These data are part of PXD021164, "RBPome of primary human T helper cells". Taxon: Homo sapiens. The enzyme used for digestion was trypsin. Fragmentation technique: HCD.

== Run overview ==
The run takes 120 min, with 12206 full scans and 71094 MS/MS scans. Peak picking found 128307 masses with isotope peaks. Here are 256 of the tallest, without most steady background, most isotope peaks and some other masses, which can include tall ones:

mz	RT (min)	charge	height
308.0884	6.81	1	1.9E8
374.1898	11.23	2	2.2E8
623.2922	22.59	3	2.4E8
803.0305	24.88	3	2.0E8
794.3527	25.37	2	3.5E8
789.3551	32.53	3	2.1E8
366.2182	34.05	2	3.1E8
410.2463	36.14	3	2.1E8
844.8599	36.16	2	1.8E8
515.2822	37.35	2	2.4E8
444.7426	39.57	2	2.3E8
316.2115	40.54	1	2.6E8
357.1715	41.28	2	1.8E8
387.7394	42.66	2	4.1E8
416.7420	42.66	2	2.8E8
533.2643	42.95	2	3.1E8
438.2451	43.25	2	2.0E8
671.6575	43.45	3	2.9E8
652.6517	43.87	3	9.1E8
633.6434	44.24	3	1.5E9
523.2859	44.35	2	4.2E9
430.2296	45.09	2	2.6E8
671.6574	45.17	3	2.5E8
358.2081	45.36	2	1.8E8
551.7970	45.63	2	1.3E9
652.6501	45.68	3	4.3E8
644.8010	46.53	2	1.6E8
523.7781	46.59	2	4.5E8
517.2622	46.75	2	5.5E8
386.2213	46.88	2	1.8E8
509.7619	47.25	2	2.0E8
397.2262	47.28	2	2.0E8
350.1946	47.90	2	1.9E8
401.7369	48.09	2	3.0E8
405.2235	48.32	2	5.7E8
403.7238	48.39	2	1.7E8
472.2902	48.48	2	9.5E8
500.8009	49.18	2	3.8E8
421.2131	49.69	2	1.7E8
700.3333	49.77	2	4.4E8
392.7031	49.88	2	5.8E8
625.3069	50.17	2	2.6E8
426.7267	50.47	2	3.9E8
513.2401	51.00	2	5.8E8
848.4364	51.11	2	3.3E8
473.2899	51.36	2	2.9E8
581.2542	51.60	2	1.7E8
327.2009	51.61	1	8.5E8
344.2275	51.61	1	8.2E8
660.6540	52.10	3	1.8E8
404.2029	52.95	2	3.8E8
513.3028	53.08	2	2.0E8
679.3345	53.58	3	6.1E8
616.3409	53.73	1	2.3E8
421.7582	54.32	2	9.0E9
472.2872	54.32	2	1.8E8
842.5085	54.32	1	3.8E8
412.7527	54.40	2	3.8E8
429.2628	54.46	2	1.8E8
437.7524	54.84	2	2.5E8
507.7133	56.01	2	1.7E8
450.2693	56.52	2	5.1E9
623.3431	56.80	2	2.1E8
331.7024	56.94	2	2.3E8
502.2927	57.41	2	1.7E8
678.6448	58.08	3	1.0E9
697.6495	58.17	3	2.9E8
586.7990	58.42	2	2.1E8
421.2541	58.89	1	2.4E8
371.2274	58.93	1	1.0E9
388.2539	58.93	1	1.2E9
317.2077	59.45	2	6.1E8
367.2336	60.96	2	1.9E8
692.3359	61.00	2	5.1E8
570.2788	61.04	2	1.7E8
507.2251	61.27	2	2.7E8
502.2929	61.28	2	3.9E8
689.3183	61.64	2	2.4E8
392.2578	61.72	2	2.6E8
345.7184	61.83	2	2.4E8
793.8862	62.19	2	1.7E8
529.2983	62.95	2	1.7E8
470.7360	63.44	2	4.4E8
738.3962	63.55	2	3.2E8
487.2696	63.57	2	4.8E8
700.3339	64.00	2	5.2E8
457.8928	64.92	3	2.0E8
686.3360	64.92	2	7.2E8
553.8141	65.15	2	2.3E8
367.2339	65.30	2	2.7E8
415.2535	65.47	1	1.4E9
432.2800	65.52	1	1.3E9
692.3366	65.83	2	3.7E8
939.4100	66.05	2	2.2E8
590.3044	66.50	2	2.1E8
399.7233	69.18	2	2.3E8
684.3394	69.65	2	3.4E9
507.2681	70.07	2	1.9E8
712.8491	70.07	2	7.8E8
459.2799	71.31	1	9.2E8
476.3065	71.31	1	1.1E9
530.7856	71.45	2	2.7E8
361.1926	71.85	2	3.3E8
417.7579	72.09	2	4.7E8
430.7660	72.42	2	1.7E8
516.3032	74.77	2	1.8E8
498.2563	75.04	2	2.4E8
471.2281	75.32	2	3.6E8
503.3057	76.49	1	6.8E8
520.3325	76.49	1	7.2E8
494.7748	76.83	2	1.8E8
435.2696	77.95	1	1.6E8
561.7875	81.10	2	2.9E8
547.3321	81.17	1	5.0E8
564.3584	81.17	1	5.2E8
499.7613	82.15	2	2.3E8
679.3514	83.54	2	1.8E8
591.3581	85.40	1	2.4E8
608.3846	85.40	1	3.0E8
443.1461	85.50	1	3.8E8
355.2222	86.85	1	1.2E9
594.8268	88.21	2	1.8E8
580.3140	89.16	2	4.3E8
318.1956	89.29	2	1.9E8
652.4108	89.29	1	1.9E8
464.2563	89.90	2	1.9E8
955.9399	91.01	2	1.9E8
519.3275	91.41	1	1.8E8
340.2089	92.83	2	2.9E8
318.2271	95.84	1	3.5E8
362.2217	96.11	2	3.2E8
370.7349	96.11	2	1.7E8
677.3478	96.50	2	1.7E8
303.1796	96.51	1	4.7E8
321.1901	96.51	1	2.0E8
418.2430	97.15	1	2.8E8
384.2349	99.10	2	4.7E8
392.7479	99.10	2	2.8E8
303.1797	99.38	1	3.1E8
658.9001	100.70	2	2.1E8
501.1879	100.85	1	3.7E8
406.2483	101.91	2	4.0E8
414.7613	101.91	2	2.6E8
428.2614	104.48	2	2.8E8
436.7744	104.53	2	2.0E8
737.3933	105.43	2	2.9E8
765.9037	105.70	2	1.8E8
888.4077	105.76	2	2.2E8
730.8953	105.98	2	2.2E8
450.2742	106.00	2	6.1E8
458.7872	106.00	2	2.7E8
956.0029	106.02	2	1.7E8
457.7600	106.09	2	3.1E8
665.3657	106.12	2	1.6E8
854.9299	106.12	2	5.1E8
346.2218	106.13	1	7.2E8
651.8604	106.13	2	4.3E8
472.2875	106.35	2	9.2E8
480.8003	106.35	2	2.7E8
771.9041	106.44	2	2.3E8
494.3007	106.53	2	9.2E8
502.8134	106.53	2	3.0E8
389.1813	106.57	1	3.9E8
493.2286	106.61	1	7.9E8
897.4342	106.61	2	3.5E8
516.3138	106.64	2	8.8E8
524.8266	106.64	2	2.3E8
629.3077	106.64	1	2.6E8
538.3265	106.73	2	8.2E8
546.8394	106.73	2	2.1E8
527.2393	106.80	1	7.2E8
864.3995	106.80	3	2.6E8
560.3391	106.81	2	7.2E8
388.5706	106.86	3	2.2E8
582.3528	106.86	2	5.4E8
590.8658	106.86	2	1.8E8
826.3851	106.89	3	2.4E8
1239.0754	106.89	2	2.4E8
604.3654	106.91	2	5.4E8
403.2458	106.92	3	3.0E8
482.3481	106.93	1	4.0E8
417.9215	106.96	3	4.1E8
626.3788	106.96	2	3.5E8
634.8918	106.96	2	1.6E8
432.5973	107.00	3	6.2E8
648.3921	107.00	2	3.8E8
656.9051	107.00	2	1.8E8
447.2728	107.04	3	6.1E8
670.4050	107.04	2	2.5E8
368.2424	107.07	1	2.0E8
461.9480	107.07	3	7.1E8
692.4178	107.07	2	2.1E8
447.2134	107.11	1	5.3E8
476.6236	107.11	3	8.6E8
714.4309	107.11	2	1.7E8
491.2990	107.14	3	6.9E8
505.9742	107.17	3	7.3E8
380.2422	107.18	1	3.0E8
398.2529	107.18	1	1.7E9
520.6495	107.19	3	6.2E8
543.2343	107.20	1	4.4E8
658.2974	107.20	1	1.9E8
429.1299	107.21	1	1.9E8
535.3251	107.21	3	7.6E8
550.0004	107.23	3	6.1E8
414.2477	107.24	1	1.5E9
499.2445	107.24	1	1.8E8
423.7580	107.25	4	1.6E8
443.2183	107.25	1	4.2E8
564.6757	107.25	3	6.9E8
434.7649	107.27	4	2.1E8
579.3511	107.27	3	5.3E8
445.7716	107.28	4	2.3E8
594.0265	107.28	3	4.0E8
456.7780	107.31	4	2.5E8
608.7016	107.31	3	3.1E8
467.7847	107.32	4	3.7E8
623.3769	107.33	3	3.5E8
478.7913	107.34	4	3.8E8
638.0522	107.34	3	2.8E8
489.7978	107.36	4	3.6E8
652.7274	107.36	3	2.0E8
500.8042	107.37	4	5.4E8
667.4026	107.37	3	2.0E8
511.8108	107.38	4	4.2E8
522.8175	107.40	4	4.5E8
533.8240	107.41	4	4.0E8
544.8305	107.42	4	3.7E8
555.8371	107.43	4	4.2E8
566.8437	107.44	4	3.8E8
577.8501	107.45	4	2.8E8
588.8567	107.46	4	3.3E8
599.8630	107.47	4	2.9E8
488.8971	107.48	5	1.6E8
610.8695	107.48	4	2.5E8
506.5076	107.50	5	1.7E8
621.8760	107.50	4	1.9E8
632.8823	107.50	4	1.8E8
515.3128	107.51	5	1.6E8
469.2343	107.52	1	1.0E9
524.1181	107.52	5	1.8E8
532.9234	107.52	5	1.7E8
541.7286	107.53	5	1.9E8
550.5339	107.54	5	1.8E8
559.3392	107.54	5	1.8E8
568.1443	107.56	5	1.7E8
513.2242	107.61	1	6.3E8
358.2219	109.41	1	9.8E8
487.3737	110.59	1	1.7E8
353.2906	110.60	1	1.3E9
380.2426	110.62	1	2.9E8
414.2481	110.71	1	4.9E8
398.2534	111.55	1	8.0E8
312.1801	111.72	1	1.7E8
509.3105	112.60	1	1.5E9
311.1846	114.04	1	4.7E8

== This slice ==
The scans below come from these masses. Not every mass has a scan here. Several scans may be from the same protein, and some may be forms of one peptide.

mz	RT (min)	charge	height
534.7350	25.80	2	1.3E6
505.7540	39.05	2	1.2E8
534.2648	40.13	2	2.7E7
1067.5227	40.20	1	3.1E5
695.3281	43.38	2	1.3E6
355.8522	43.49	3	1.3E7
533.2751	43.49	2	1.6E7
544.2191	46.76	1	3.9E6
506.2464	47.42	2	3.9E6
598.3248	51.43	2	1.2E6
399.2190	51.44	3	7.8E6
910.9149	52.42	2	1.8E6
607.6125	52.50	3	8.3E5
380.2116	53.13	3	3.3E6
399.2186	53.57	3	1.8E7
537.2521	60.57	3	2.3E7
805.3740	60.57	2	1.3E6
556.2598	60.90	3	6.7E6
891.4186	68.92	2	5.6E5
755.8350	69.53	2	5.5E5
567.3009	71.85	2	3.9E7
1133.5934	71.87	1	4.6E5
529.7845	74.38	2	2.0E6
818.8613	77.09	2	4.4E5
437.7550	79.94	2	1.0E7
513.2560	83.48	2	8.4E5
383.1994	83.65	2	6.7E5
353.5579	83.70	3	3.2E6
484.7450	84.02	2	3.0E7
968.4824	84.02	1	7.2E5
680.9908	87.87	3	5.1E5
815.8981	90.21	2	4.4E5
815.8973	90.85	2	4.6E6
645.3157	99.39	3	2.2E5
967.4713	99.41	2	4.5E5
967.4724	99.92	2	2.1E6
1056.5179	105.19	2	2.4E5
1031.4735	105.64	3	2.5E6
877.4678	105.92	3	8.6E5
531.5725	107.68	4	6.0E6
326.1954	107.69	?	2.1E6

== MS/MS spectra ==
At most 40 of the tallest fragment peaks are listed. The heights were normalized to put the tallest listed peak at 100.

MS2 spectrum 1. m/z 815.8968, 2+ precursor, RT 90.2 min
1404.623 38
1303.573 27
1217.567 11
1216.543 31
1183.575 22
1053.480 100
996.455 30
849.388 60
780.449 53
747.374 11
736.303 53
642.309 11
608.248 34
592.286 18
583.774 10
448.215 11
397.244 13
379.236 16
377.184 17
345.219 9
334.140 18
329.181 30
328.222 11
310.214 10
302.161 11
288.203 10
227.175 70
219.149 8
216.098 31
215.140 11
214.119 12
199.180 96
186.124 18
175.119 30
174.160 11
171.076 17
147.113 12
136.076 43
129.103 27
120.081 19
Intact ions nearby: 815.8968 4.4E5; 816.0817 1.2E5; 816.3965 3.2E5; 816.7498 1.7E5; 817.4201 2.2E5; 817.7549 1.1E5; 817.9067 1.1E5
Candidate sequences:
#1 LLTSYGFIQC[Carbamidomethyl]SE[Carbamidomethyl]R, moderate
Matched peaks: y8 at 1053.48; a2 at 199.18; b2 at 227.18; y6 at 849.39; y5 at 736.30; imm. Y at 136.08; y11 at 1404.62; y4 at 608.25; y9 at 1216.54; y1 at 175.12; y7 at 996.46; y10 at 1303.57; b10 at 1183.58; imm. F at 120.08; b4-H2O at 397.24; internal LT at 215.14; y3 at 448.22; b3 at 328.22; b3-H2O at 310.21

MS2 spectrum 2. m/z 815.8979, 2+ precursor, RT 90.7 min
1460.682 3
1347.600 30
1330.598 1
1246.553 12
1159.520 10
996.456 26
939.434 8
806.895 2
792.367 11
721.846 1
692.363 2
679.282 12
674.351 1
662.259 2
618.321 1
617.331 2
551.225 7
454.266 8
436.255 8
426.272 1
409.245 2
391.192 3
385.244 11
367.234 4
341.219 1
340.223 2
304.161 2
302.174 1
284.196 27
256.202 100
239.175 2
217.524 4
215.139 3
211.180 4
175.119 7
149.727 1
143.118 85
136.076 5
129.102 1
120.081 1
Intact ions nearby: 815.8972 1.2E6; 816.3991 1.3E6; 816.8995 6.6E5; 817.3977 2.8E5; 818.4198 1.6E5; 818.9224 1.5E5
Candidate sequences:
#1 [Carbamidomethyl]-LLTSYGFIQC[Carbamidomethyl]SER, high
Matched peaks: a2 at 256.20; a1 at 143.12; y11 at 1347.60; b2 at 284.20; y8 at 996.46; y10 at 1246.55; y5 at 679.28; y6 at 792.37; b3 at 385.24; y9 at 1159.52; b4-H2O at 454.27; y7 at 939.43; y1 at 175.12; y4 at 551.23; imm. Y at 136.08; b3-H2O at 367.23; y3 at 391.19; internal LT at 215.14; y12 at 1460.68; y5-NH3 at 662.26; precursor-H2O++ at 806.90; b5-H2O at 617.33; y2 at 304.16; b6 at 692.36; y12-H2O++ at 721.85; imm. F at 120.08; b6-H2O at 674.35

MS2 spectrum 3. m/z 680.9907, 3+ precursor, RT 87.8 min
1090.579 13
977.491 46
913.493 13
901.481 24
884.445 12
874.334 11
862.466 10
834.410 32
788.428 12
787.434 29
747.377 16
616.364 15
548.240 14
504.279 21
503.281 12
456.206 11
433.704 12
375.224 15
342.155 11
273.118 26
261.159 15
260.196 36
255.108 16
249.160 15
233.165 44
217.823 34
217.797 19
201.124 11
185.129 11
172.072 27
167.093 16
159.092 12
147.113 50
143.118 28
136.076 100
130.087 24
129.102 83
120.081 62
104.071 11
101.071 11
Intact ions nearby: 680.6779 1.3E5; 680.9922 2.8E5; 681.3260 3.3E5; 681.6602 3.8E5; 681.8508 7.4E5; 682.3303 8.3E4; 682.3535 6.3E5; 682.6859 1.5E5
Candidate sequences:
#1 LFFH[Carbamidomethyl]C[Carbamidomethyl]SQYNGNLQDLK, low
#2 [Carbamidomethyl]-LFFHC[Carbamidomethyl]SQYNGNLQDLK, very low
Positional isomers that this scan does not fully resolve.
Matched peaks, assuming the first: imm. Y at 136.08; y1-H2O at 129.10; imm. F at 120.08; y1 at 147.11; a2 at 233.17; y2 at 260.20; y7 at 787.43; internal NG at 172.07; y8 at 901.48; y1-NH3 at 130.09; y3 at 375.22; y5 at 616.36; b2 at 261.16; y4 at 503.28; y8-NH3 at 884.45; internal FH[Carbamidomethyl] at 342.16; imm. Q at 101.07

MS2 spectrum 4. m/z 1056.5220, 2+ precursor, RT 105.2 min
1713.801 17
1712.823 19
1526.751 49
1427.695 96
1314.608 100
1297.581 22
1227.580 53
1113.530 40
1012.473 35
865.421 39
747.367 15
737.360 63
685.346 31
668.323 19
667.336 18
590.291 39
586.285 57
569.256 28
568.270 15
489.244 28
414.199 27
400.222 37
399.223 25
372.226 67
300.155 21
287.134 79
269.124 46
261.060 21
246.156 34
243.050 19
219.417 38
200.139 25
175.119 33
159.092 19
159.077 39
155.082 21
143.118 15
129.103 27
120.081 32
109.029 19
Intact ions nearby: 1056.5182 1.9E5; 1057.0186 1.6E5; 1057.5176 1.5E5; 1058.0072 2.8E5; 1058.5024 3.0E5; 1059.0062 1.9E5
Candidate sequences:
#1 ATNIE[Carbamidomethyl]VLSNTFQFTNEAR, high
Matched peaks: y11 at 1314.61; y12 at 1427.70; b3 at 287.13; a4 at 372.23; y6 at 737.36; b5 at 586.29; y10 at 1227.58; y13 at 1526.75; b3-H2O at 269.12; y9 at 1113.53; y5 at 590.29; y7 at 865.42; b4 at 400.22; y8 at 1012.47; y2 at 246.16; y1 at 175.12; imm. F at 120.08; b6 at 685.35; b5-NH3 at 569.26; y4 at 489.24; internal NIE[Carbamidomethyl] at 414.20; internal IE[Carbamidomethyl]V at 399.22; y11-NH3 at 1297.58; internal IE[Carbamidomethyl] at 300.16; b2-H2O at 155.08; b6-NH3 at 668.32; y14 at 1712.82; b6-H2O at 667.34; b5-H2O at 568.27

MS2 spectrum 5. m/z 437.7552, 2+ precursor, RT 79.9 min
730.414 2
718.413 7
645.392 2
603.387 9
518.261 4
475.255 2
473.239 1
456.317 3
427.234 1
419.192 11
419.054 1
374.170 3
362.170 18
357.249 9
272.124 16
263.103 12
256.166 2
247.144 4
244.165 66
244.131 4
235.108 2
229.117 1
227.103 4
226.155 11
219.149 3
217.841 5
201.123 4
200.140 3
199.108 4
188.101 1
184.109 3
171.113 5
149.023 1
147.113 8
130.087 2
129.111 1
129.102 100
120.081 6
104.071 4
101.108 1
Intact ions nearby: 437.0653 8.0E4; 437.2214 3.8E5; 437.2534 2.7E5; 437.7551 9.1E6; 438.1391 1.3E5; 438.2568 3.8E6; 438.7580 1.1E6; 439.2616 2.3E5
Candidate sequences:
#1 [Carbamidomethyl]-VDFVIPK, high
Matched peaks: a1 at 129.10; y2 at 244.17; internal DFV at 362.17; b2 at 272.12; internal DF at 263.10; y2-H2O at 226.16; b3 at 419.19; y3 at 357.25; y5 at 603.39; y1 at 147.11; y6 at 718.41; imm. F at 120.08; internal FV at 247.14; a2 at 244.13; b4 at 518.26; y4 at 456.32; internal FV-CO at 219.15; y1-NH3 at 130.09; internal DF-CO at 235.11; internal DFVI at 475.26; imm. K at 101.11

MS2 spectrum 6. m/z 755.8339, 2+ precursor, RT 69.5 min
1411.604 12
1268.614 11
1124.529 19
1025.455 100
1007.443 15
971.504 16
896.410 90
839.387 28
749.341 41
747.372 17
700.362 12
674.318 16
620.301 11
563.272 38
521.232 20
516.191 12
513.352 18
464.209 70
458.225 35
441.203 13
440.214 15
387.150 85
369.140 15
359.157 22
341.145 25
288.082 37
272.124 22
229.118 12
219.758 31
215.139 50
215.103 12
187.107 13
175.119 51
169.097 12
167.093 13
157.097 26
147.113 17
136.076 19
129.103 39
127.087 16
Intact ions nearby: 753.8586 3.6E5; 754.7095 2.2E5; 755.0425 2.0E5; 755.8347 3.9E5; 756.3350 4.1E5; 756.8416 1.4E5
Candidate sequences:
#1 VGDDVEFE[Carbamidomethyl]VSSDR, low
#2 VGDDVEFEVSSD[Carbamidomethyl]R, very low
Positional isomers that this scan does not fully resolve.
Matched peaks, assuming the first: y8 at 1025.46; y7 at 896.41; b4 at 387.15; y4 at 464.21; y1 at 175.12; y6 at 749.34; a2 at 129.10; y5 at 563.27; internal GDD at 288.08; b2 at 157.10; b3 at 272.12; a4 at 359.16; y9 at 1124.53; b4-H2O at 369.14; y8-H2O at 1007.44; internal VS at 187.11; y12 at 1411.60; internal VS-H2O at 169.10; internal DV at 215.10; internal VE at 229.12

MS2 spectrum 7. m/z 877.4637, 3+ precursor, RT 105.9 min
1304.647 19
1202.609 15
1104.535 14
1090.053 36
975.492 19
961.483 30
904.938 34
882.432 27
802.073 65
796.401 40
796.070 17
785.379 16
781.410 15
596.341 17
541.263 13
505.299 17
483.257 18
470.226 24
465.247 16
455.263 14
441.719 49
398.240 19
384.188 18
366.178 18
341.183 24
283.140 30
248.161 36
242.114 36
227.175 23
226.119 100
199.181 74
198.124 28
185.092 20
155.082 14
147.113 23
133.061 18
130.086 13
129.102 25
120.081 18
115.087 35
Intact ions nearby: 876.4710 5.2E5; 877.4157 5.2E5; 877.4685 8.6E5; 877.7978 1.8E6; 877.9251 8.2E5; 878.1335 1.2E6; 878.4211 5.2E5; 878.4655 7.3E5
Candidate sequences:
#1 LLPQGTVIFEDISIEH[Carbamidomethyl]FEGTVTK, high
Matched peaks: a2 at 199.18; y21+++ at 802.07; y2 at 248.16; y19++ at 1090.05; y15++ at 904.94; y16++ at 961.48; internal PQG at 283.14; y1-H2O at 129.10; b2 at 227.18; y1 at 147.11; y11 at 1304.65; y8 at 975.49; internal PQGT at 384.19; internal PQGTV at 483.26; imm. F at 120.08; y5 at 505.30; internal PQGTVI at 596.34; y21++ at 1202.61; y7 at 781.41; y9 at 1104.54; y1-NH3 at 130.09

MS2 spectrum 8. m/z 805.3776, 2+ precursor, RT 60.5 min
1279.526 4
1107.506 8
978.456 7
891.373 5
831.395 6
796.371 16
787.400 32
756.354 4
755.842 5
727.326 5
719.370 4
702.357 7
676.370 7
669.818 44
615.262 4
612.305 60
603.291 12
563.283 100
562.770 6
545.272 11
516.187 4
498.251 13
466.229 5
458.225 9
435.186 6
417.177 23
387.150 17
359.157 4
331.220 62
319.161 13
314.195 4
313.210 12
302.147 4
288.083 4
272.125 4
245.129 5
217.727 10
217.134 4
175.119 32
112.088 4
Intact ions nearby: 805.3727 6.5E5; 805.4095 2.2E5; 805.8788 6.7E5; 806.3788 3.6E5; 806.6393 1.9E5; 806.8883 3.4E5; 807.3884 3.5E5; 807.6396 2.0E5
Candidate sequences:
#1 VGDDVEFEVSSDRR, very high
Matched peaks: y2 at 331.22; y10++ at 612.31; y11++ at 669.82; y1 at 175.12; b4 at 387.15; precursor-H2O++ at 796.37; y8++ at 498.25; y2-H2O at 313.21; y9-NH3 at 1107.51; y8-NH3 at 978.46; y6-NH3 at 702.36; y9++ at 562.77; y7-NH3 at 831.40; y12++ at 727.33; y13++ at 755.84; b8 at 891.37; internal GDD at 288.08; b12 at 1279.53; imm. R-NH3 at 112.09; a4 at 359.16; b6 at 615.26; y2-NH3 at 314.20; b3 at 272.13

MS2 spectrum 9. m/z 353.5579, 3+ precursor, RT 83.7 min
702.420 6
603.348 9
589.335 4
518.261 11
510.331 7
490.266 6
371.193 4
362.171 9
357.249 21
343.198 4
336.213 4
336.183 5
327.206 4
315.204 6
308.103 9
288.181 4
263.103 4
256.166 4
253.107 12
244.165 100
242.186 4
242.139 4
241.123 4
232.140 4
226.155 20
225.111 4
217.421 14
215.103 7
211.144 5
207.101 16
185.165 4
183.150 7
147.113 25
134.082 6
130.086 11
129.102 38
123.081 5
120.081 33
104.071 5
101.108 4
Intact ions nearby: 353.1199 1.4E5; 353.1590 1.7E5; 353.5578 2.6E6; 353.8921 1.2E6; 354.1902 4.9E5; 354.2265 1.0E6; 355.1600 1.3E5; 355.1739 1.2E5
Relative to scan 5, the neutral mass is about 184.16 Da heavier. The peaks in common include that scan's y1, y2 and y3. Moved by the same mass: that scan's b3 to 603.35 (b5 here), b4 to 702.42 (b6 here).
Candidate sequences:
#1 IKVDFVIPK, very high
Matched peaks: y2 at 244.17; y1-H2O at 129.10; imm. F at 120.08; y1 at 147.11; y3 at 357.25; y2-H2O at 226.16; y1-NH3 at 130.09; b5 at 603.35; internal VDF at 362.17; internal IP-CO at 183.15; internal VD at 215.10; b6 at 702.42; internal KVDF at 490.27; internal IP at 211.14; b6-NH3++ at 343.20; imm. K at 101.11; internal DF at 263.10; b2 at 242.19

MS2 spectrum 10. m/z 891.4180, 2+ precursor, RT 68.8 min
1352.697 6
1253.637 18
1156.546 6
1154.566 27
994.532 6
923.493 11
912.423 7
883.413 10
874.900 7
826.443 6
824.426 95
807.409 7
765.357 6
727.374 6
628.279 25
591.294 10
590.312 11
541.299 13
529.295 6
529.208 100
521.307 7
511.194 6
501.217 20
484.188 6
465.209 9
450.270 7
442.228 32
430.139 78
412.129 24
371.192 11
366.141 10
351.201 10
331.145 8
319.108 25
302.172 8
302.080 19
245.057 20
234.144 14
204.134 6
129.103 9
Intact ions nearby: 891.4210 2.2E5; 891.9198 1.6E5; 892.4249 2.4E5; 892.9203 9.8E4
Candidate sequences:
#1 M[Oxidation]N[Ammonia-loss]GQVVC[Carbamidomethyl]AVPHNLESK, moderate
#2 M[Oxidation]NGQ[Ammonia-loss]VVC[Carbamidomethyl]AVPHNLESK, very low
Positional isomers that this scan does not fully resolve.
Matched peaks, assuming the first: b5 at 529.21; y7 at 824.43; b4 at 430.14; y10 at 1154.57; b6 at 628.28; b4-H2O at 412.13; b2 at 245.06; b3 at 302.08; y11 at 1253.64; y2 at 234.14; y5 at 590.31; y8 at 923.49; b4-CH4SO at 366.14; b5-CH4SO at 465.21; y1-H2O at 129.10; internal VC[Carbamidomethyl]A at 331.15; y6 at 727.37; y9 at 994.53; y12 at 1352.70; b5-H2O at 511.19

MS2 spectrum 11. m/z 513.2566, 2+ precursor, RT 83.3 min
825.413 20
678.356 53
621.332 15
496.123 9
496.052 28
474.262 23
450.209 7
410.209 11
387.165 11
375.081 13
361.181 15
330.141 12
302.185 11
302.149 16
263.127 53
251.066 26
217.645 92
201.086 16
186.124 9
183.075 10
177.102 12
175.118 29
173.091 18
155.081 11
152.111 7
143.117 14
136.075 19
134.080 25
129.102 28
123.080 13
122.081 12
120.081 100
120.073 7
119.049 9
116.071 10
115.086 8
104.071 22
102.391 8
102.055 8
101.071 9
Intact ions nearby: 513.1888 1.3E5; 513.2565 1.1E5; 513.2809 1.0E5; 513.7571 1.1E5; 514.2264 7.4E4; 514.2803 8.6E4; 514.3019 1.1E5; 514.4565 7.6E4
Candidate sequences:
#1 EAFGFIE[Carbamidomethyl]R, high
Matched peaks: imm. F at 120.08; y5 at 678.36; y1 at 175.12; y3 at 474.26; y6 at 825.41; a2 at 173.09; b2 at 201.09; y2 at 361.18; y4 at 621.33; b3-H2O at 330.14; b4-H2O at 387.17; b2-H2O at 183.08; a1 at 102.06

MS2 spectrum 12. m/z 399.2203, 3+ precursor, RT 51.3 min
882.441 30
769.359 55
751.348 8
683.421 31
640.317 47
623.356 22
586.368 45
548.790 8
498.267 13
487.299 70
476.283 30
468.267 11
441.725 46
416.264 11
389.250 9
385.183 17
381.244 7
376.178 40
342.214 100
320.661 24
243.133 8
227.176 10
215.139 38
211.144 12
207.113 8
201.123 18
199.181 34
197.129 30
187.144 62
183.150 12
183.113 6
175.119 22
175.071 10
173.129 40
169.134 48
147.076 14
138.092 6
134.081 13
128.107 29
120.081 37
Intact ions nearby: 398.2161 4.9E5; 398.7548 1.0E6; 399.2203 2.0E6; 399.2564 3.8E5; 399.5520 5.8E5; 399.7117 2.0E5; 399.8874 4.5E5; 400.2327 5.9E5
Candidate sequences:
#1 VTLLEGDH[Carbamidomethyl]VR, moderate
Matched peaks: y6 at 769.36; y5 at 640.32; y7++ at 441.73; a2 at 173.13; y6-H2O++ at 376.18; y7 at 882.44; y5++ at 320.66; y1 at 175.12; b2 at 201.12; y6++ at 385.18; y8++ at 498.27; y3 at 468.27; y9++ at 548.79; y6-H2O at 751.35; b2-H2O at 183.11

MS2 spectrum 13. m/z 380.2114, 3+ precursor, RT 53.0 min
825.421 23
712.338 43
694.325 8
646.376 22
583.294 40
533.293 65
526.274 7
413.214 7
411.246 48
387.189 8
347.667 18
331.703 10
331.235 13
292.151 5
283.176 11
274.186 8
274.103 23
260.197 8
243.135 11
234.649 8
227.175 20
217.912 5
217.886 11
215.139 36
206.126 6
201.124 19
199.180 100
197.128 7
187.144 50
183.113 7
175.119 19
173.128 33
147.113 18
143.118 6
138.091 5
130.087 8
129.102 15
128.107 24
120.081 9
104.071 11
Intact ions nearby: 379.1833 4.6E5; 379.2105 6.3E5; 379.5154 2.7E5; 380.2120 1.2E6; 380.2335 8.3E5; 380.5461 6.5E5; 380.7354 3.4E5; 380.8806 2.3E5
Candidate sequences:
#1 VTLLEGDHVR, very high
Matched peaks: y3 at 411.25; y6 at 712.34; y5 at 583.29; a2 at 173.13; y7 at 825.42; y1 at 175.12; b2 at 201.12; y6-H2O++ at 347.67; y2 at 274.19; y6-H2O at 694.33; y7++ at 413.21; b2-H2O at 183.11; y4 at 526.27; y3++ at 206.13; y5++ at 292.15

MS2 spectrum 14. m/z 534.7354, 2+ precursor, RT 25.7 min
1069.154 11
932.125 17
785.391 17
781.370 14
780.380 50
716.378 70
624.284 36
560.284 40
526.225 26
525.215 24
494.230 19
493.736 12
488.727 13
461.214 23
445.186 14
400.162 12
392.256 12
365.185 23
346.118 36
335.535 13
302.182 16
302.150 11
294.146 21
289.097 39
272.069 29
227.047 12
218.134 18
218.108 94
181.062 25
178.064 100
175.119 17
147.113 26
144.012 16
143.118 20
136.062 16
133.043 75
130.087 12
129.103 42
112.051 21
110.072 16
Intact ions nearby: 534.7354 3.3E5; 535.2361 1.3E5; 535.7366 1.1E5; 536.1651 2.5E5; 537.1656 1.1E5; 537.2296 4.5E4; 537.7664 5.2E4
Candidate sequences:
#1 C[Carbamidomethyl]QGVVC[Carbamidomethyl]AM[Oxidation]K, very high
Matched peaks: a1 at 133.04; y7-CH4SO at 716.38; y7 at 780.38; y1-H2O at 129.10; y5-CH4SO at 560.28; b2 at 289.10; y5 at 624.28; b3 at 346.12; b2-NH3 at 272.07; y1 at 147.11; precursor-NH3++ at 526.23; y4 at 525.22; y3 at 365.19; y2 at 294.15; b4 at 445.19; y1-NH3 at 130.09

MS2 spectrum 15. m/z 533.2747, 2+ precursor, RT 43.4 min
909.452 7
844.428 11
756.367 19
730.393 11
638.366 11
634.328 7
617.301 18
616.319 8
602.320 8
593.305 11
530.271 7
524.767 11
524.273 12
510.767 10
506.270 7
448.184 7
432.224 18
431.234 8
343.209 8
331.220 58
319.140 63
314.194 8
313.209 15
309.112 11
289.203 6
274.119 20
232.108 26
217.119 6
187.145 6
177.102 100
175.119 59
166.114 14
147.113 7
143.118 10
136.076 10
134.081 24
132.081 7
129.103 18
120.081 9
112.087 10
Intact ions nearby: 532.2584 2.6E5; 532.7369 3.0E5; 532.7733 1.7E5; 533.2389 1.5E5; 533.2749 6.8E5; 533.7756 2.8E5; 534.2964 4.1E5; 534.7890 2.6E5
Candidate sequences:
#1 [Carbamidomethyl]-FNISTDRR, high
Matched peaks: a1 at 177.10; b2 at 319.14; y1 at 175.12; y2 at 331.22; b3 at 432.22; y5-NH3 at 617.30; y2-H2O at 313.21; precursor-H2O++ at 524.27; precursor-NH3++ at 524.77; y7-NH3 at 844.43; imm. R-NH3 at 112.09; imm. F at 120.08; y5-H2O at 616.32; y2-NH3 at 314.19; y7++ at 431.23; y4-NH3 at 530.27; y5 at 634.33

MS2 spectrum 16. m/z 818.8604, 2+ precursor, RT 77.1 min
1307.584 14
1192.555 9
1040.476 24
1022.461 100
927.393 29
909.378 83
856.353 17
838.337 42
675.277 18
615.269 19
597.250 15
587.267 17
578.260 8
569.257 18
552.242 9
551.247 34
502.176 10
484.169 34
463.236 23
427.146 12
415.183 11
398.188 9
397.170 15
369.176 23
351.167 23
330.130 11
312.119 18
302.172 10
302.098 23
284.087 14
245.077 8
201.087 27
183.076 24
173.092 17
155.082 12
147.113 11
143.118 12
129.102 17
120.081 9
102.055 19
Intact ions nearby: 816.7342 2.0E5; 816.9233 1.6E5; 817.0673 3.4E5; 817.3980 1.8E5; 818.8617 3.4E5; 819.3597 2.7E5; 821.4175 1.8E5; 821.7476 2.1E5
Candidate sequences: unidentified

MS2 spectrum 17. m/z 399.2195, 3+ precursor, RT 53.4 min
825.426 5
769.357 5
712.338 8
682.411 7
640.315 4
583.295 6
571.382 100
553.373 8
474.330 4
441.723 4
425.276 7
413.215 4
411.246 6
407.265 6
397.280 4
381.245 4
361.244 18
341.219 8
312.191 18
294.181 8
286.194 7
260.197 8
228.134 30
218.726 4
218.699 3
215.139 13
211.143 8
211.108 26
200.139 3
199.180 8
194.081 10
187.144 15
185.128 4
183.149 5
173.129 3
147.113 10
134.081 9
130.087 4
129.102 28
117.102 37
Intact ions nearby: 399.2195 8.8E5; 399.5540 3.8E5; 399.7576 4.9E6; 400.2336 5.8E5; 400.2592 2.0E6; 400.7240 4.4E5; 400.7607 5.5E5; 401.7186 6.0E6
Candidate sequences:
#1 [Carbamidomethyl]-VTLLEGDHVR, very low
#2 VTLLEGD[Carbamidomethyl]HVR, very low
Positional isomers that this scan does not fully resolve.
Matched peaks, assuming the first: a1 at 129.10; y6 at 712.34; y5 at 583.30; y3 at 411.25; y7 at 825.43; y7++ at 413.22

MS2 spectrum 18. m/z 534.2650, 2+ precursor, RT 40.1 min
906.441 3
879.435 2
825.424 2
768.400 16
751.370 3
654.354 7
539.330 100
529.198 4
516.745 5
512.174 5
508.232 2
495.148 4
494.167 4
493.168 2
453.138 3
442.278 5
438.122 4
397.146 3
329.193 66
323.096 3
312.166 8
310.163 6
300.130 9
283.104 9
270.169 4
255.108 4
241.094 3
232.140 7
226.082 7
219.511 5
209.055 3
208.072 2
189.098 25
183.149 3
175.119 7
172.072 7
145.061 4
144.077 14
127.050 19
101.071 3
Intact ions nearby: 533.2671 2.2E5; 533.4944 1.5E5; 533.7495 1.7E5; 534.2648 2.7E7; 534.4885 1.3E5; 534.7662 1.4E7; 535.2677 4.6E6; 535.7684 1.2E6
Candidate sequences:
#1 [Carbamidomethyl]-NQNDPLPGR, high
Matched peaks: y5 at 539.33; y3 at 329.19; y7 at 768.40; a1 at 144.08; b2 at 300.13; b2-NH3 at 283.10; y3-NH3 at 312.17; b1 at 172.07; y2 at 232.14; y6 at 654.35; y1 at 175.12; y4 at 442.28; b4-NH3 at 512.17; y5++ at 270.17; b4 at 529.20; y7-NH3 at 751.37; b3-NH3 at 397.15; imm. Q at 101.07; y8-NH3 at 879.44

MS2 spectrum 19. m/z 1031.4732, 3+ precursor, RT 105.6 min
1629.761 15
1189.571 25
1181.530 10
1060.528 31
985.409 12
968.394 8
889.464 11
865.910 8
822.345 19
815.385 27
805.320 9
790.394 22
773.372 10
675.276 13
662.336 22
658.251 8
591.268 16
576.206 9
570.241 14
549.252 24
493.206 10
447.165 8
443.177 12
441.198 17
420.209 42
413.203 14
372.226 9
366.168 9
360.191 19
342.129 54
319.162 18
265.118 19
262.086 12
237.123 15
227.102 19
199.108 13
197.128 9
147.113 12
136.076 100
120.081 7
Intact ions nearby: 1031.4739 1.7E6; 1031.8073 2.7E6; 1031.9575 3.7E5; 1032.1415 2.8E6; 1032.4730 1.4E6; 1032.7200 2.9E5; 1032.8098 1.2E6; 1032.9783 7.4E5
Candidate sequences:
#1 M[Oxidation]NGQEVFYLTYTPEDVEGNVQLETGDK, very high
Matched peaks: imm. Y at 136.08; internal PED at 342.13; y4 at 420.21; y10 at 1060.53; y15++ at 815.39; y11 at 1189.57; y5 at 549.25; y7 at 790.39; y6 at 662.34; b7 at 822.35; internal TY at 265.12; internal PE at 227.10; y3 at 319.16; internal PEDV at 441.20; y15 at 1629.76; internal TY-CO at 237.12; internal PEDVE at 570.24; b6 at 675.28; internal TP at 199.11; internal TPED at 443.18; b2 at 262.09; b8 at 985.41; y1 at 147.11; y8 at 889.46; y7-NH3 at 773.37; b10-H2O at 1181.53; internal TYT at 366.17; b7-NH3 at 805.32; b5 at 576.21; b6-NH3 at 658.25; y16++ at 865.91; b4 at 447.17; imm. F at 120.08

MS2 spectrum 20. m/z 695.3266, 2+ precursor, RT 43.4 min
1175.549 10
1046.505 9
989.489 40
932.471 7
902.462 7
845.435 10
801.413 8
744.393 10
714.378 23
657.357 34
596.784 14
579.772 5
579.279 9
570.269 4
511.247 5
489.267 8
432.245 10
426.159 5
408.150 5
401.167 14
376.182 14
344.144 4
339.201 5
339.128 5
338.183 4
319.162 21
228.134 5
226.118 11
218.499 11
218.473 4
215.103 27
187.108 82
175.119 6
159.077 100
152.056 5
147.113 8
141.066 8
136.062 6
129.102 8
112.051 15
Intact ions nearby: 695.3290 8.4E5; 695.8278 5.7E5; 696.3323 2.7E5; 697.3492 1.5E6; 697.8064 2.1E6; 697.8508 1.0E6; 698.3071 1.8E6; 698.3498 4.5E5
Candidate sequences: unknown

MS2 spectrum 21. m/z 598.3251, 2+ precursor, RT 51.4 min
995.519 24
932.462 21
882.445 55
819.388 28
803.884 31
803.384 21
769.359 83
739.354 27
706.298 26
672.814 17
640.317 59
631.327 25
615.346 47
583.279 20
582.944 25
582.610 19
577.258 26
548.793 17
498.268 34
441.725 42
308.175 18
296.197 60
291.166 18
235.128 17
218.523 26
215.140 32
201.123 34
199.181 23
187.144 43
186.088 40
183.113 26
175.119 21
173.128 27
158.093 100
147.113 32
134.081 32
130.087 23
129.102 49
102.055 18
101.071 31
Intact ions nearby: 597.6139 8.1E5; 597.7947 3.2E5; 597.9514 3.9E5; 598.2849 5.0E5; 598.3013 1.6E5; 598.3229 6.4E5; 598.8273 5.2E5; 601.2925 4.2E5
Compared with scan 13, this peptide measures about 57.02 Da heavier. Recurring here: scan 13's b2 and y1. Shifted by that mass, divided by the ion's charge: that scan's y5 to 640.32, y6 to 769.36, y7 to 882.45, y7++ to 441.73.
Candidate sequences:
#1 VTLLEGDH[Carbamidomethyl]VR, low
#2 VTLLEGD[Carbamidomethyl]HVR, very low
Positional isomers that this scan does not fully resolve.
Matched peaks, assuming the first: y1-NH3 at 158.09; y6 at 769.36; b3-H2O at 296.20; y5 at 640.32; y7 at 882.45; internal TL-CO at 187.14; y7++ at 441.73; y8++ at 498.27; b2 at 201.12; internal TL at 215.14; a2 at 173.13; b2-H2O at 183.11; y8 at 995.52; y1 at 175.12; imm. E at 102.06; y9++ at 548.79

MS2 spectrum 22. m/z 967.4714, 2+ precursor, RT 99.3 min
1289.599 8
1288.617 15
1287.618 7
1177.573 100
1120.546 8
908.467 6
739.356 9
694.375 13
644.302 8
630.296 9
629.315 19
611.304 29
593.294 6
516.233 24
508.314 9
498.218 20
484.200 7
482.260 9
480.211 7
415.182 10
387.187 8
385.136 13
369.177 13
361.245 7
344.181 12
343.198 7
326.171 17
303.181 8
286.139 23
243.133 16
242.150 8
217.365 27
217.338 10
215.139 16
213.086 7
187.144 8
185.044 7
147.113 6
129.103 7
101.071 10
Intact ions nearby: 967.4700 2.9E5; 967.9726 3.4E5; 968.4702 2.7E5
Candidate sequences:
#1 GDLETLQPGDDVE[Carbamidomethyl]FTIK, high
Matched peaks: y10 at 1177.57; b6-H2O at 611.30; b5 at 516.23; b3 at 286.14; b5-H2O at 498.22; b6 at 629.32; internal LET-H2O at 326.17; internal LE at 243.13; internal TL at 215.14; y11-NH3 at 1288.62; internal PGDD at 385.14; y5 at 694.38; internal LET at 344.18; b4 at 415.18; imm. Q at 101.07; b7-H2O at 739.36; y4 at 508.31; internal TL-CO at 187.14; a4 at 387.19; internal LQ at 242.15; internal TLQ at 343.20; y1-H2O at 129.10; y11-H2O at 1287.62; y3 at 361.25; y1 at 147.11; y7 at 908.47

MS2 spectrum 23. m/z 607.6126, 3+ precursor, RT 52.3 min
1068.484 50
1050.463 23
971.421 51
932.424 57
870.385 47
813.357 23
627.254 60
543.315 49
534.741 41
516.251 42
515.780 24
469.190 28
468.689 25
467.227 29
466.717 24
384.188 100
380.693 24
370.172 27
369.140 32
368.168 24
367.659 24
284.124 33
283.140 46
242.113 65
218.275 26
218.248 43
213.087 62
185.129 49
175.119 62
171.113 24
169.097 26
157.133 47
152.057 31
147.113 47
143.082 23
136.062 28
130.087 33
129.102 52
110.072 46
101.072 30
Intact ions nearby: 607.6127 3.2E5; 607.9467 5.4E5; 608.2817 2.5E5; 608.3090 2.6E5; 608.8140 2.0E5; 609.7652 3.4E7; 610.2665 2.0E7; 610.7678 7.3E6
Candidate sequences:
#1 [Carbamidomethyl]-SPAAPGQSPTGSVC[Carbamidomethyl]YER, moderate
Matched peaks: b4 at 384.19; b2 at 242.11; y1 at 175.12; y4 at 627.25; y8 at 971.42; y9 at 1068.48; y7 at 870.39; internal PGQ at 283.14; y9++ at 534.74; imm. Q at 101.07; y3 at 467.23; internal PGQS at 370.17; y9-H2O at 1050.46; y6 at 813.36

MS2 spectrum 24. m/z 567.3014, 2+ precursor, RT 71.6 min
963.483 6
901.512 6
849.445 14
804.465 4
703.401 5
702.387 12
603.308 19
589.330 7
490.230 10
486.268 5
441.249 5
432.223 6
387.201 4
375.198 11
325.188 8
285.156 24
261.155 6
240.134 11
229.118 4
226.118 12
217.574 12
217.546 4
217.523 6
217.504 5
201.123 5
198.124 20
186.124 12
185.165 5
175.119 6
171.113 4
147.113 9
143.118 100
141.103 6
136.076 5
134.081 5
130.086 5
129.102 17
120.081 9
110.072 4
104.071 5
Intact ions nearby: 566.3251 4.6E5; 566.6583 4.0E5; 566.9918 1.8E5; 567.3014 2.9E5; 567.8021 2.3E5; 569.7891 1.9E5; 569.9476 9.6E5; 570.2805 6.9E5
Candidate sequences:
#1 [Carbamidomethyl]-INFVIDNNK, high
Matched peaks: a1 at 143.12; b2 at 285.16; y5 at 603.31; y1-H2O at 129.10; y7 at 849.45; y3 at 375.20; y4 at 490.23; imm. F at 120.08; y1 at 147.11; b3 at 432.22; y8 at 963.48; y2 at 261.16; y1-NH3 at 130.09; internal ID-CO at 201.12; internal ID at 229.12; b1 at 171.11

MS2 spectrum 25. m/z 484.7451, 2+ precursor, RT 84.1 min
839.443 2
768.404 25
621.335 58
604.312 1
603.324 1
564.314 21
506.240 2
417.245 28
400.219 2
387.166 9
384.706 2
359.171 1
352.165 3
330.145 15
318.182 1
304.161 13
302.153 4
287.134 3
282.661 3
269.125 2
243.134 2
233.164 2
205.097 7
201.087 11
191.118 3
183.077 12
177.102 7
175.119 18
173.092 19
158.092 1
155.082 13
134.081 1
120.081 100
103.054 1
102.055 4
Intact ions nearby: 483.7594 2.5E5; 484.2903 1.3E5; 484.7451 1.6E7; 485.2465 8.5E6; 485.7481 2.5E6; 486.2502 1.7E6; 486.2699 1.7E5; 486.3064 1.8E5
Compared with scan 11, the neutral mass is about 57.02 Da lighter. Shared peaks include that scan's b2 and y1. Moved by the same mass: scan 11's y2 to 304.16, y3 to 417.25, y4 to 564.31, y5 to 621.34, y6 to 768.40.
Candidate sequences:
#1 EAFGFIER, very high
Matched peaks: imm. F at 120.08; y5 at 621.34; y3 at 417.25; y6 at 768.40; y4 at 564.31; a2 at 173.09; y1 at 175.12; b3-H2O at 330.15; y2 at 304.16; b2-H2O at 183.08; b2 at 201.09; b4-H2O at 387.17; internal FG-CO at 177.10; internal FG at 205.10; a1 at 102.06; y2-NH3 at 287.13; internal FGF at 352.17; y4++ at 282.66; y7 at 839.44; internal IE at 243.13; y3-NH3 at 400.22; y6++ at 384.71; y5-NH3 at 604.31; internal GFI at 318.18; y5-H2O at 603.32; y1-NH3 at 158.09

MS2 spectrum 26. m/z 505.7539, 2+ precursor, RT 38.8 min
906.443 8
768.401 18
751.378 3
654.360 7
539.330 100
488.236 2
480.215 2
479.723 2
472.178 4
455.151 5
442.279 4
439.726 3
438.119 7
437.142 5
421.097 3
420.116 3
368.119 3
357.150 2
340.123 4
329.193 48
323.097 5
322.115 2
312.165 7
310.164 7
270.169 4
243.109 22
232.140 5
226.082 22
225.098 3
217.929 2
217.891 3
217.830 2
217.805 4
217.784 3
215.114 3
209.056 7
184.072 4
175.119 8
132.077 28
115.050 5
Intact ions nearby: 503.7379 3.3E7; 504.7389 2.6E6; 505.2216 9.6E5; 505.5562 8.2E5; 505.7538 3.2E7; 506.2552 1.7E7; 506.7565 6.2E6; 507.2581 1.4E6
Against scan 18, this peptide measures about 57.02 Da lighter. Recurring here: scan 18's y1, y2, y3, y4, y5, y5++, y6 and y7. Moved by the same mass: that scan's b2 to 243.11, b4 to 472.18.
Candidate sequences:
#1 NQNDPLPGR, very high
Matched peaks: y5 at 539.33; y3 at 329.19; b2 at 243.11; b2-NH3 at 226.08; y7 at 768.40; y1 at 175.12; y3-NH3 at 312.17; y6 at 654.36; b4-NH3 at 455.15; y2 at 232.14; y4 at 442.28; y5++ at 270.17; b4 at 472.18; b3-NH3 at 340.12; y8-H2O++ at 439.73; a2 at 215.11; b2-H2O at 225.10; y7-NH3 at 751.38; b3 at 357.15

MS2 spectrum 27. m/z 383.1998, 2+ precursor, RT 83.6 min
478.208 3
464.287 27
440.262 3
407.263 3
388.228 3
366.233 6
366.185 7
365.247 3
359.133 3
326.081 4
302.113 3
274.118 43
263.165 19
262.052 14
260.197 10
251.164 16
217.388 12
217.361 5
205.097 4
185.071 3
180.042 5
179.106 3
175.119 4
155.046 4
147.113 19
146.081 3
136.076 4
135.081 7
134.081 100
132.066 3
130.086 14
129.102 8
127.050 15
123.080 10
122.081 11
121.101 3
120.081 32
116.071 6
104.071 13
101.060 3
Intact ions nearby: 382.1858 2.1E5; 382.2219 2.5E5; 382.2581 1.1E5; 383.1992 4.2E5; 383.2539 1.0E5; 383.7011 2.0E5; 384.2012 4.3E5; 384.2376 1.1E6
Candidate sequences:
#1 D[Dehydrated]GFGFIK, high
Matched peaks: a3 at 274.12; imm. F at 120.08; y4 at 464.29; y1 at 147.11; a2 at 127.05; y1-NH3 at 130.09; y2 at 260.20; y1-H2O at 129.10; b2 at 155.05; b4 at 359.13; b3 at 302.11; y3 at 407.26

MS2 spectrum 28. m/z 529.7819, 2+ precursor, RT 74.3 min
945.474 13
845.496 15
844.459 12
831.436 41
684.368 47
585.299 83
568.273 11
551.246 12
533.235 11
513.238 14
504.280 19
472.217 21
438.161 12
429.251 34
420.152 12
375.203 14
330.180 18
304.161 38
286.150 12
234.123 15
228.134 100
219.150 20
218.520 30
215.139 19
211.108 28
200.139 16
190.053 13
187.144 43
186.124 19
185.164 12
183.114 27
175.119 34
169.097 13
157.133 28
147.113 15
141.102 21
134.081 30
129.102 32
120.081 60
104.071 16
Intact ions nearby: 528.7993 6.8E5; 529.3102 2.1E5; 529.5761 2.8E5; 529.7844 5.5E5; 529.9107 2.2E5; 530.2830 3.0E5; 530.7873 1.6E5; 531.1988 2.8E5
Candidate sequences:
#1 INFVID[Dehydrated]NNK, high
Matched peaks: b2 at 228.13; y5 at 585.30; imm. F at 120.08; b6 at 684.37; y7 at 831.44; y1-H2O at 129.10; b2-NH3 at 211.11; y4 at 472.22; a2 at 200.14; y1 at 147.11; b3 at 375.20; y8 at 945.47; y5-NH3 at 568.27

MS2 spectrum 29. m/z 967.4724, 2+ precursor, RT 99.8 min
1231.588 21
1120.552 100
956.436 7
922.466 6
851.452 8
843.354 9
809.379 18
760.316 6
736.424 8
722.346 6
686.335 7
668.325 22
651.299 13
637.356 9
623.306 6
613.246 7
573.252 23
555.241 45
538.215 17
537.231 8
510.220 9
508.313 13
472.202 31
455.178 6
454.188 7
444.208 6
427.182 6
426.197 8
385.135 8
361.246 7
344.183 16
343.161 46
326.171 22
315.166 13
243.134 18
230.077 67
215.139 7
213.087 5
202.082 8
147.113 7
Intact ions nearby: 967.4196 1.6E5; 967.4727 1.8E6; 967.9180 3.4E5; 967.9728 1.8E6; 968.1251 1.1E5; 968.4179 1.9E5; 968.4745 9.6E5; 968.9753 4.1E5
Same precursor as scan 22. A modification may sit on another residue here, which would move the fragments between the two sites. Shared peaks include scan 22's y1, y3 and y4.
Candidate sequences:
#1 [Carbamidomethyl]-GDLETLQPGDDVEFTIK, moderate
Matched peaks: y10 at 1120.55; b2 at 230.08; b3 at 343.16; b5-H2O at 555.24; b4 at 472.20; b5 at 573.25; internal LET-H2O at 326.17; b6-H2O at 668.33; y11-NH3 at 1231.59; internal LE at 243.13; internal LET at 344.18; y4 at 508.31; a3 at 315.17; y5 at 637.36; internal PGDD at 385.14; y6 at 736.42; y7 at 851.45; a2 at 202.08; internal PGDDVE at 613.25; y3 at 361.25; internal TL at 215.14; b6 at 686.34; y1 at 147.11; a4 at 444.21

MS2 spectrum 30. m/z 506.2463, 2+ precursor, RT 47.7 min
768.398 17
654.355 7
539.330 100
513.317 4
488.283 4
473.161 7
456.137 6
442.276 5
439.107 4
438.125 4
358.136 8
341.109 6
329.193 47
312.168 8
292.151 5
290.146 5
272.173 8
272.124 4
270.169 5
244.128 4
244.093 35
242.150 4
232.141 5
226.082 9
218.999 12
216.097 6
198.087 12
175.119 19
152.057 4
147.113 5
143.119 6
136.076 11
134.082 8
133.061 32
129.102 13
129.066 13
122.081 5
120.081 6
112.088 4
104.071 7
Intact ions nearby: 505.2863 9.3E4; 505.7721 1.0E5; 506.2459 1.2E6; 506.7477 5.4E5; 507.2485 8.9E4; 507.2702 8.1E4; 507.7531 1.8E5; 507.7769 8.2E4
Relative to scan 26, this peptide measures about 0.98 Da heavier. The peaks in common include scan 26's y1, y2, y3, y4, y5, y5++, y6 and y7. Moved by the same mass: that scan's b2 to 244.09, b3 to 358.14, b4 to 473.16.
Candidate sequences:
#1 N[Deamidated]QNDPLPGR, moderate
#2 NQ[Deamidated]NDPLPGR, very low
Positional isomers that this scan does not fully resolve.
Matched peaks, assuming the first: y5 at 539.33; y3 at 329.19; b2 at 244.09; y1 at 175.12; y7 at 768.40; b2-H2O at 226.08; y3-NH3 at 312.17; b3 at 358.14; y6 at 654.36; b4 at 473.16; a2 at 216.10; b3-NH3 at 341.11; b4-NH3 at 456.14; y5++ at 270.17; y2 at 232.14; y4 at 442.28; imm. R-NH3 at 112.09

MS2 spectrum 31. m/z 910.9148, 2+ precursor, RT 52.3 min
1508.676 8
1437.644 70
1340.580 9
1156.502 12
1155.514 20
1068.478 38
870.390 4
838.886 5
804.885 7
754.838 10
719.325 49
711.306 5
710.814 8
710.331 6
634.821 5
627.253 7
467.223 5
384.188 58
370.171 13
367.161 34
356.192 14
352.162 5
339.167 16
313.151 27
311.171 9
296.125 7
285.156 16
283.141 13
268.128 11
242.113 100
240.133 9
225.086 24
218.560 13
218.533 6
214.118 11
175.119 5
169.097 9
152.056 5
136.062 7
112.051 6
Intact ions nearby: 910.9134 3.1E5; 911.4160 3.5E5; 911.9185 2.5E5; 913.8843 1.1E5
Candidate sequences:
#1 [Carbamidomethyl]-SPAAPGQSPTGSVC[Carbamidomethyl]YER, moderate
Matched peaks: b2 at 242.11; y13 at 1437.64; b4 at 384.19; y13++ at 719.33; y9 at 1068.48; b3 at 313.15; y10 at 1155.51; a3 at 285.16; a4 at 356.19; internal PGQS at 370.17; internal PGQ at 283.14; a2 at 214.12; y14++ at 754.84; internal PAA at 240.13; y12 at 1340.58; internal PA at 169.10; y13-NH3++ at 710.81; y14 at 1508.68; y4 at 627.25; y1 at 175.12; y16++ at 838.89; y3 at 467.22

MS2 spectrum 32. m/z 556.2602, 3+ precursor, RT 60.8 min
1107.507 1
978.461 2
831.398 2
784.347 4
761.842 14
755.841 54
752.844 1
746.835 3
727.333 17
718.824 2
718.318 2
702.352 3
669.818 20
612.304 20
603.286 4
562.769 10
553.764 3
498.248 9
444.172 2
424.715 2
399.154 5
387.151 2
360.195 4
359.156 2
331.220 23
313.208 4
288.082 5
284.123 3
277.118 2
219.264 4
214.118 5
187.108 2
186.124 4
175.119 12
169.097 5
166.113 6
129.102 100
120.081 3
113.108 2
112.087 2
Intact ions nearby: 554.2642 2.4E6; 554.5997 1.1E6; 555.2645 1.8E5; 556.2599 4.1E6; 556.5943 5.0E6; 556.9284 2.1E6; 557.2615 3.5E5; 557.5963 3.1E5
Against scan 8, the neutral mass is about 57.02 Da heavier. Recurring here: scan 8's y1, y2, y8++, y9++, y10++, y11++, y12++ and y13++. Moved by the same mass: that scan's b4 to 444.17.
Candidate sequences:
#1 [Carbamidomethyl]-VGDDVEFEVSSDRR, moderate
Matched peaks: a1 at 129.10; y13++ at 755.84; y2 at 331.22; y11++ at 669.82; y10++ at 612.30; y12++ at 727.33; y1 at 175.12; y9++ at 562.77; y8++ at 498.25; y2++ at 166.11; internal VS-H2O at 169.10; b2 at 214.12; internal GDD at 288.08; y6++ at 360.20; y5-NH3 at 603.29; a2 at 186.12; y2-H2O at 313.21; y6-NH3 at 702.35; b13++ at 746.84; y9-H2O++ at 553.76; imm. F at 120.08; y8-NH3 at 978.46; internal EF at 277.12; internal VS at 187.11; b4 at 444.17; y12-NH3++ at 718.82; imm. R-NH3 at 112.09; y7-NH3 at 831.40; internal GDDV at 387.15; y7++ at 424.72; y9-NH3 at 1107.51

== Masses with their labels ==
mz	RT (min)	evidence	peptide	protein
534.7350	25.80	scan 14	C[Carbamidomethyl]QGVVC[Carbamidomethyl]AM[Oxidation]K	CSDE1
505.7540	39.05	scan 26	NQNDPLPGR	CSDE1
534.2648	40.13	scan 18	[Carbamidomethyl]-NQNDPLPGR	CSDE1
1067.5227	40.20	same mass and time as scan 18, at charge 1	[Carbamidomethyl]-NQNDPLPGR	CSDE1
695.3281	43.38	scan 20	no label	-
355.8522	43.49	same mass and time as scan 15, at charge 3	[Carbamidomethyl]-FNISTDRR	CSDE1
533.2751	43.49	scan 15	[Carbamidomethyl]-FNISTDRR	CSDE1
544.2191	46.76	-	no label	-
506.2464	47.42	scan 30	N[Deamidated]QNDPLPGR (site uncertain)	CSDE1
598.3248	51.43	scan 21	VTLLEGDH[Carbamidomethyl]VR (uncertain)	CSDE1, if the peptide is right
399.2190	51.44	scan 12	VTLLEGDH[Carbamidomethyl]VR (uncertain)	CSDE1, if the peptide is right
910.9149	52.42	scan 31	[Carbamidomethyl]-SPAAPGQSPTGSVC[Carbamidomethyl]YER (uncertain)	CSDE1, if the peptide is right
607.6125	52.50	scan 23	[Carbamidomethyl]-SPAAPGQSPTGSVC[Carbamidomethyl]YER (uncertain)	CSDE1, if the peptide is right
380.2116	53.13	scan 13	VTLLEGDHVR	CSDE1
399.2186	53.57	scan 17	[Carbamidomethyl]-VTLLEGDHVR (only a guess)	CSDE1, if the peptide is right
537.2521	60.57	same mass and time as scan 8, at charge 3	VGDDVEFEVSSDRR	CSDE1
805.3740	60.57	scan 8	VGDDVEFEVSSDRR	CSDE1
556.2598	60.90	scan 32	[Carbamidomethyl]-VGDDVEFEVSSDRR (uncertain)	CSDE1, if the peptide is right
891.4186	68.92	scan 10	M[Oxidation]N[Ammonia-loss]GQVVC[Carbamidomethyl]AVPHNLESK (uncertain)	CSDE1, if the peptide is right
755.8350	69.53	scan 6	VGDDVEFE[Carbamidomethyl]VSSDR (only a guess)	CSDE1, if the peptide is right
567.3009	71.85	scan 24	[Carbamidomethyl]-INFVIDNNK	CSDE1
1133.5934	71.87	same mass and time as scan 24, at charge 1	[Carbamidomethyl]-INFVIDNNK	CSDE1
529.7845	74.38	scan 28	INFVID[Dehydrated]NNK	CSDE1
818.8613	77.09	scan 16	no label	-
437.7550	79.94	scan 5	[Carbamidomethyl]-VDFVIPK	CSDE1
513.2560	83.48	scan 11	EAFGFIE[Carbamidomethyl]R	CSDE1
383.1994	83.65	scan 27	D[Dehydrated]GFGFIK	CSDE1
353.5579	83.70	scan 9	IKVDFVIPK	CSDE1
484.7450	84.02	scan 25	EAFGFIER	CSDE1
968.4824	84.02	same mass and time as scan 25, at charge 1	EAFGFIER	CSDE1
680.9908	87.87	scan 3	LFFH[Carbamidomethyl]C[Carbamidomethyl]SQYNGNLQDLK (uncertain)	CSDE1, if the peptide is right
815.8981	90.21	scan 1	LLTSYGFIQC[Carbamidomethyl]SE[Carbamidomethyl]R (uncertain)	CSDE1, if the peptide is right
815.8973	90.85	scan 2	[Carbamidomethyl]-LLTSYGFIQC[Carbamidomethyl]SER	CSDE1
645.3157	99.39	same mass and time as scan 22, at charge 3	GDLETLQPGDDVE[Carbamidomethyl]FTIK	CSDE1
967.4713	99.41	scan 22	GDLETLQPGDDVE[Carbamidomethyl]FTIK	CSDE1
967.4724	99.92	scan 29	[Carbamidomethyl]-GDLETLQPGDDVEFTIK (uncertain)	CSDE1, if the peptide is right
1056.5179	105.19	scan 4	ATNIE[Carbamidomethyl]VLSNTFQFTNEAR	CSDE1
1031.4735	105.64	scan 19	M[Oxidation]NGQEVFYLTYTPEDVEGNVQLETGDK	a variant or close relative of CSDE1
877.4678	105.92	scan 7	LLPQGTVIFEDISIEH[Carbamidomethyl]FEGTVTK	CSDE1
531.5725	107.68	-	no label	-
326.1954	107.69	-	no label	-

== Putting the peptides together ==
- Scans 2, 4, 5, 7, 8, 9, 11, 13, 14, 15, 18, 19, 22, 24, 25, 26, 27, 28 and 30: 15 peptides of Cold shock domain-containing protein E1 (CSDE1, O75534) or of its close relatives. Scans 1, 3, 6, 10, 12, 17, 21, 23, 29, 31 and 32 may belong here too.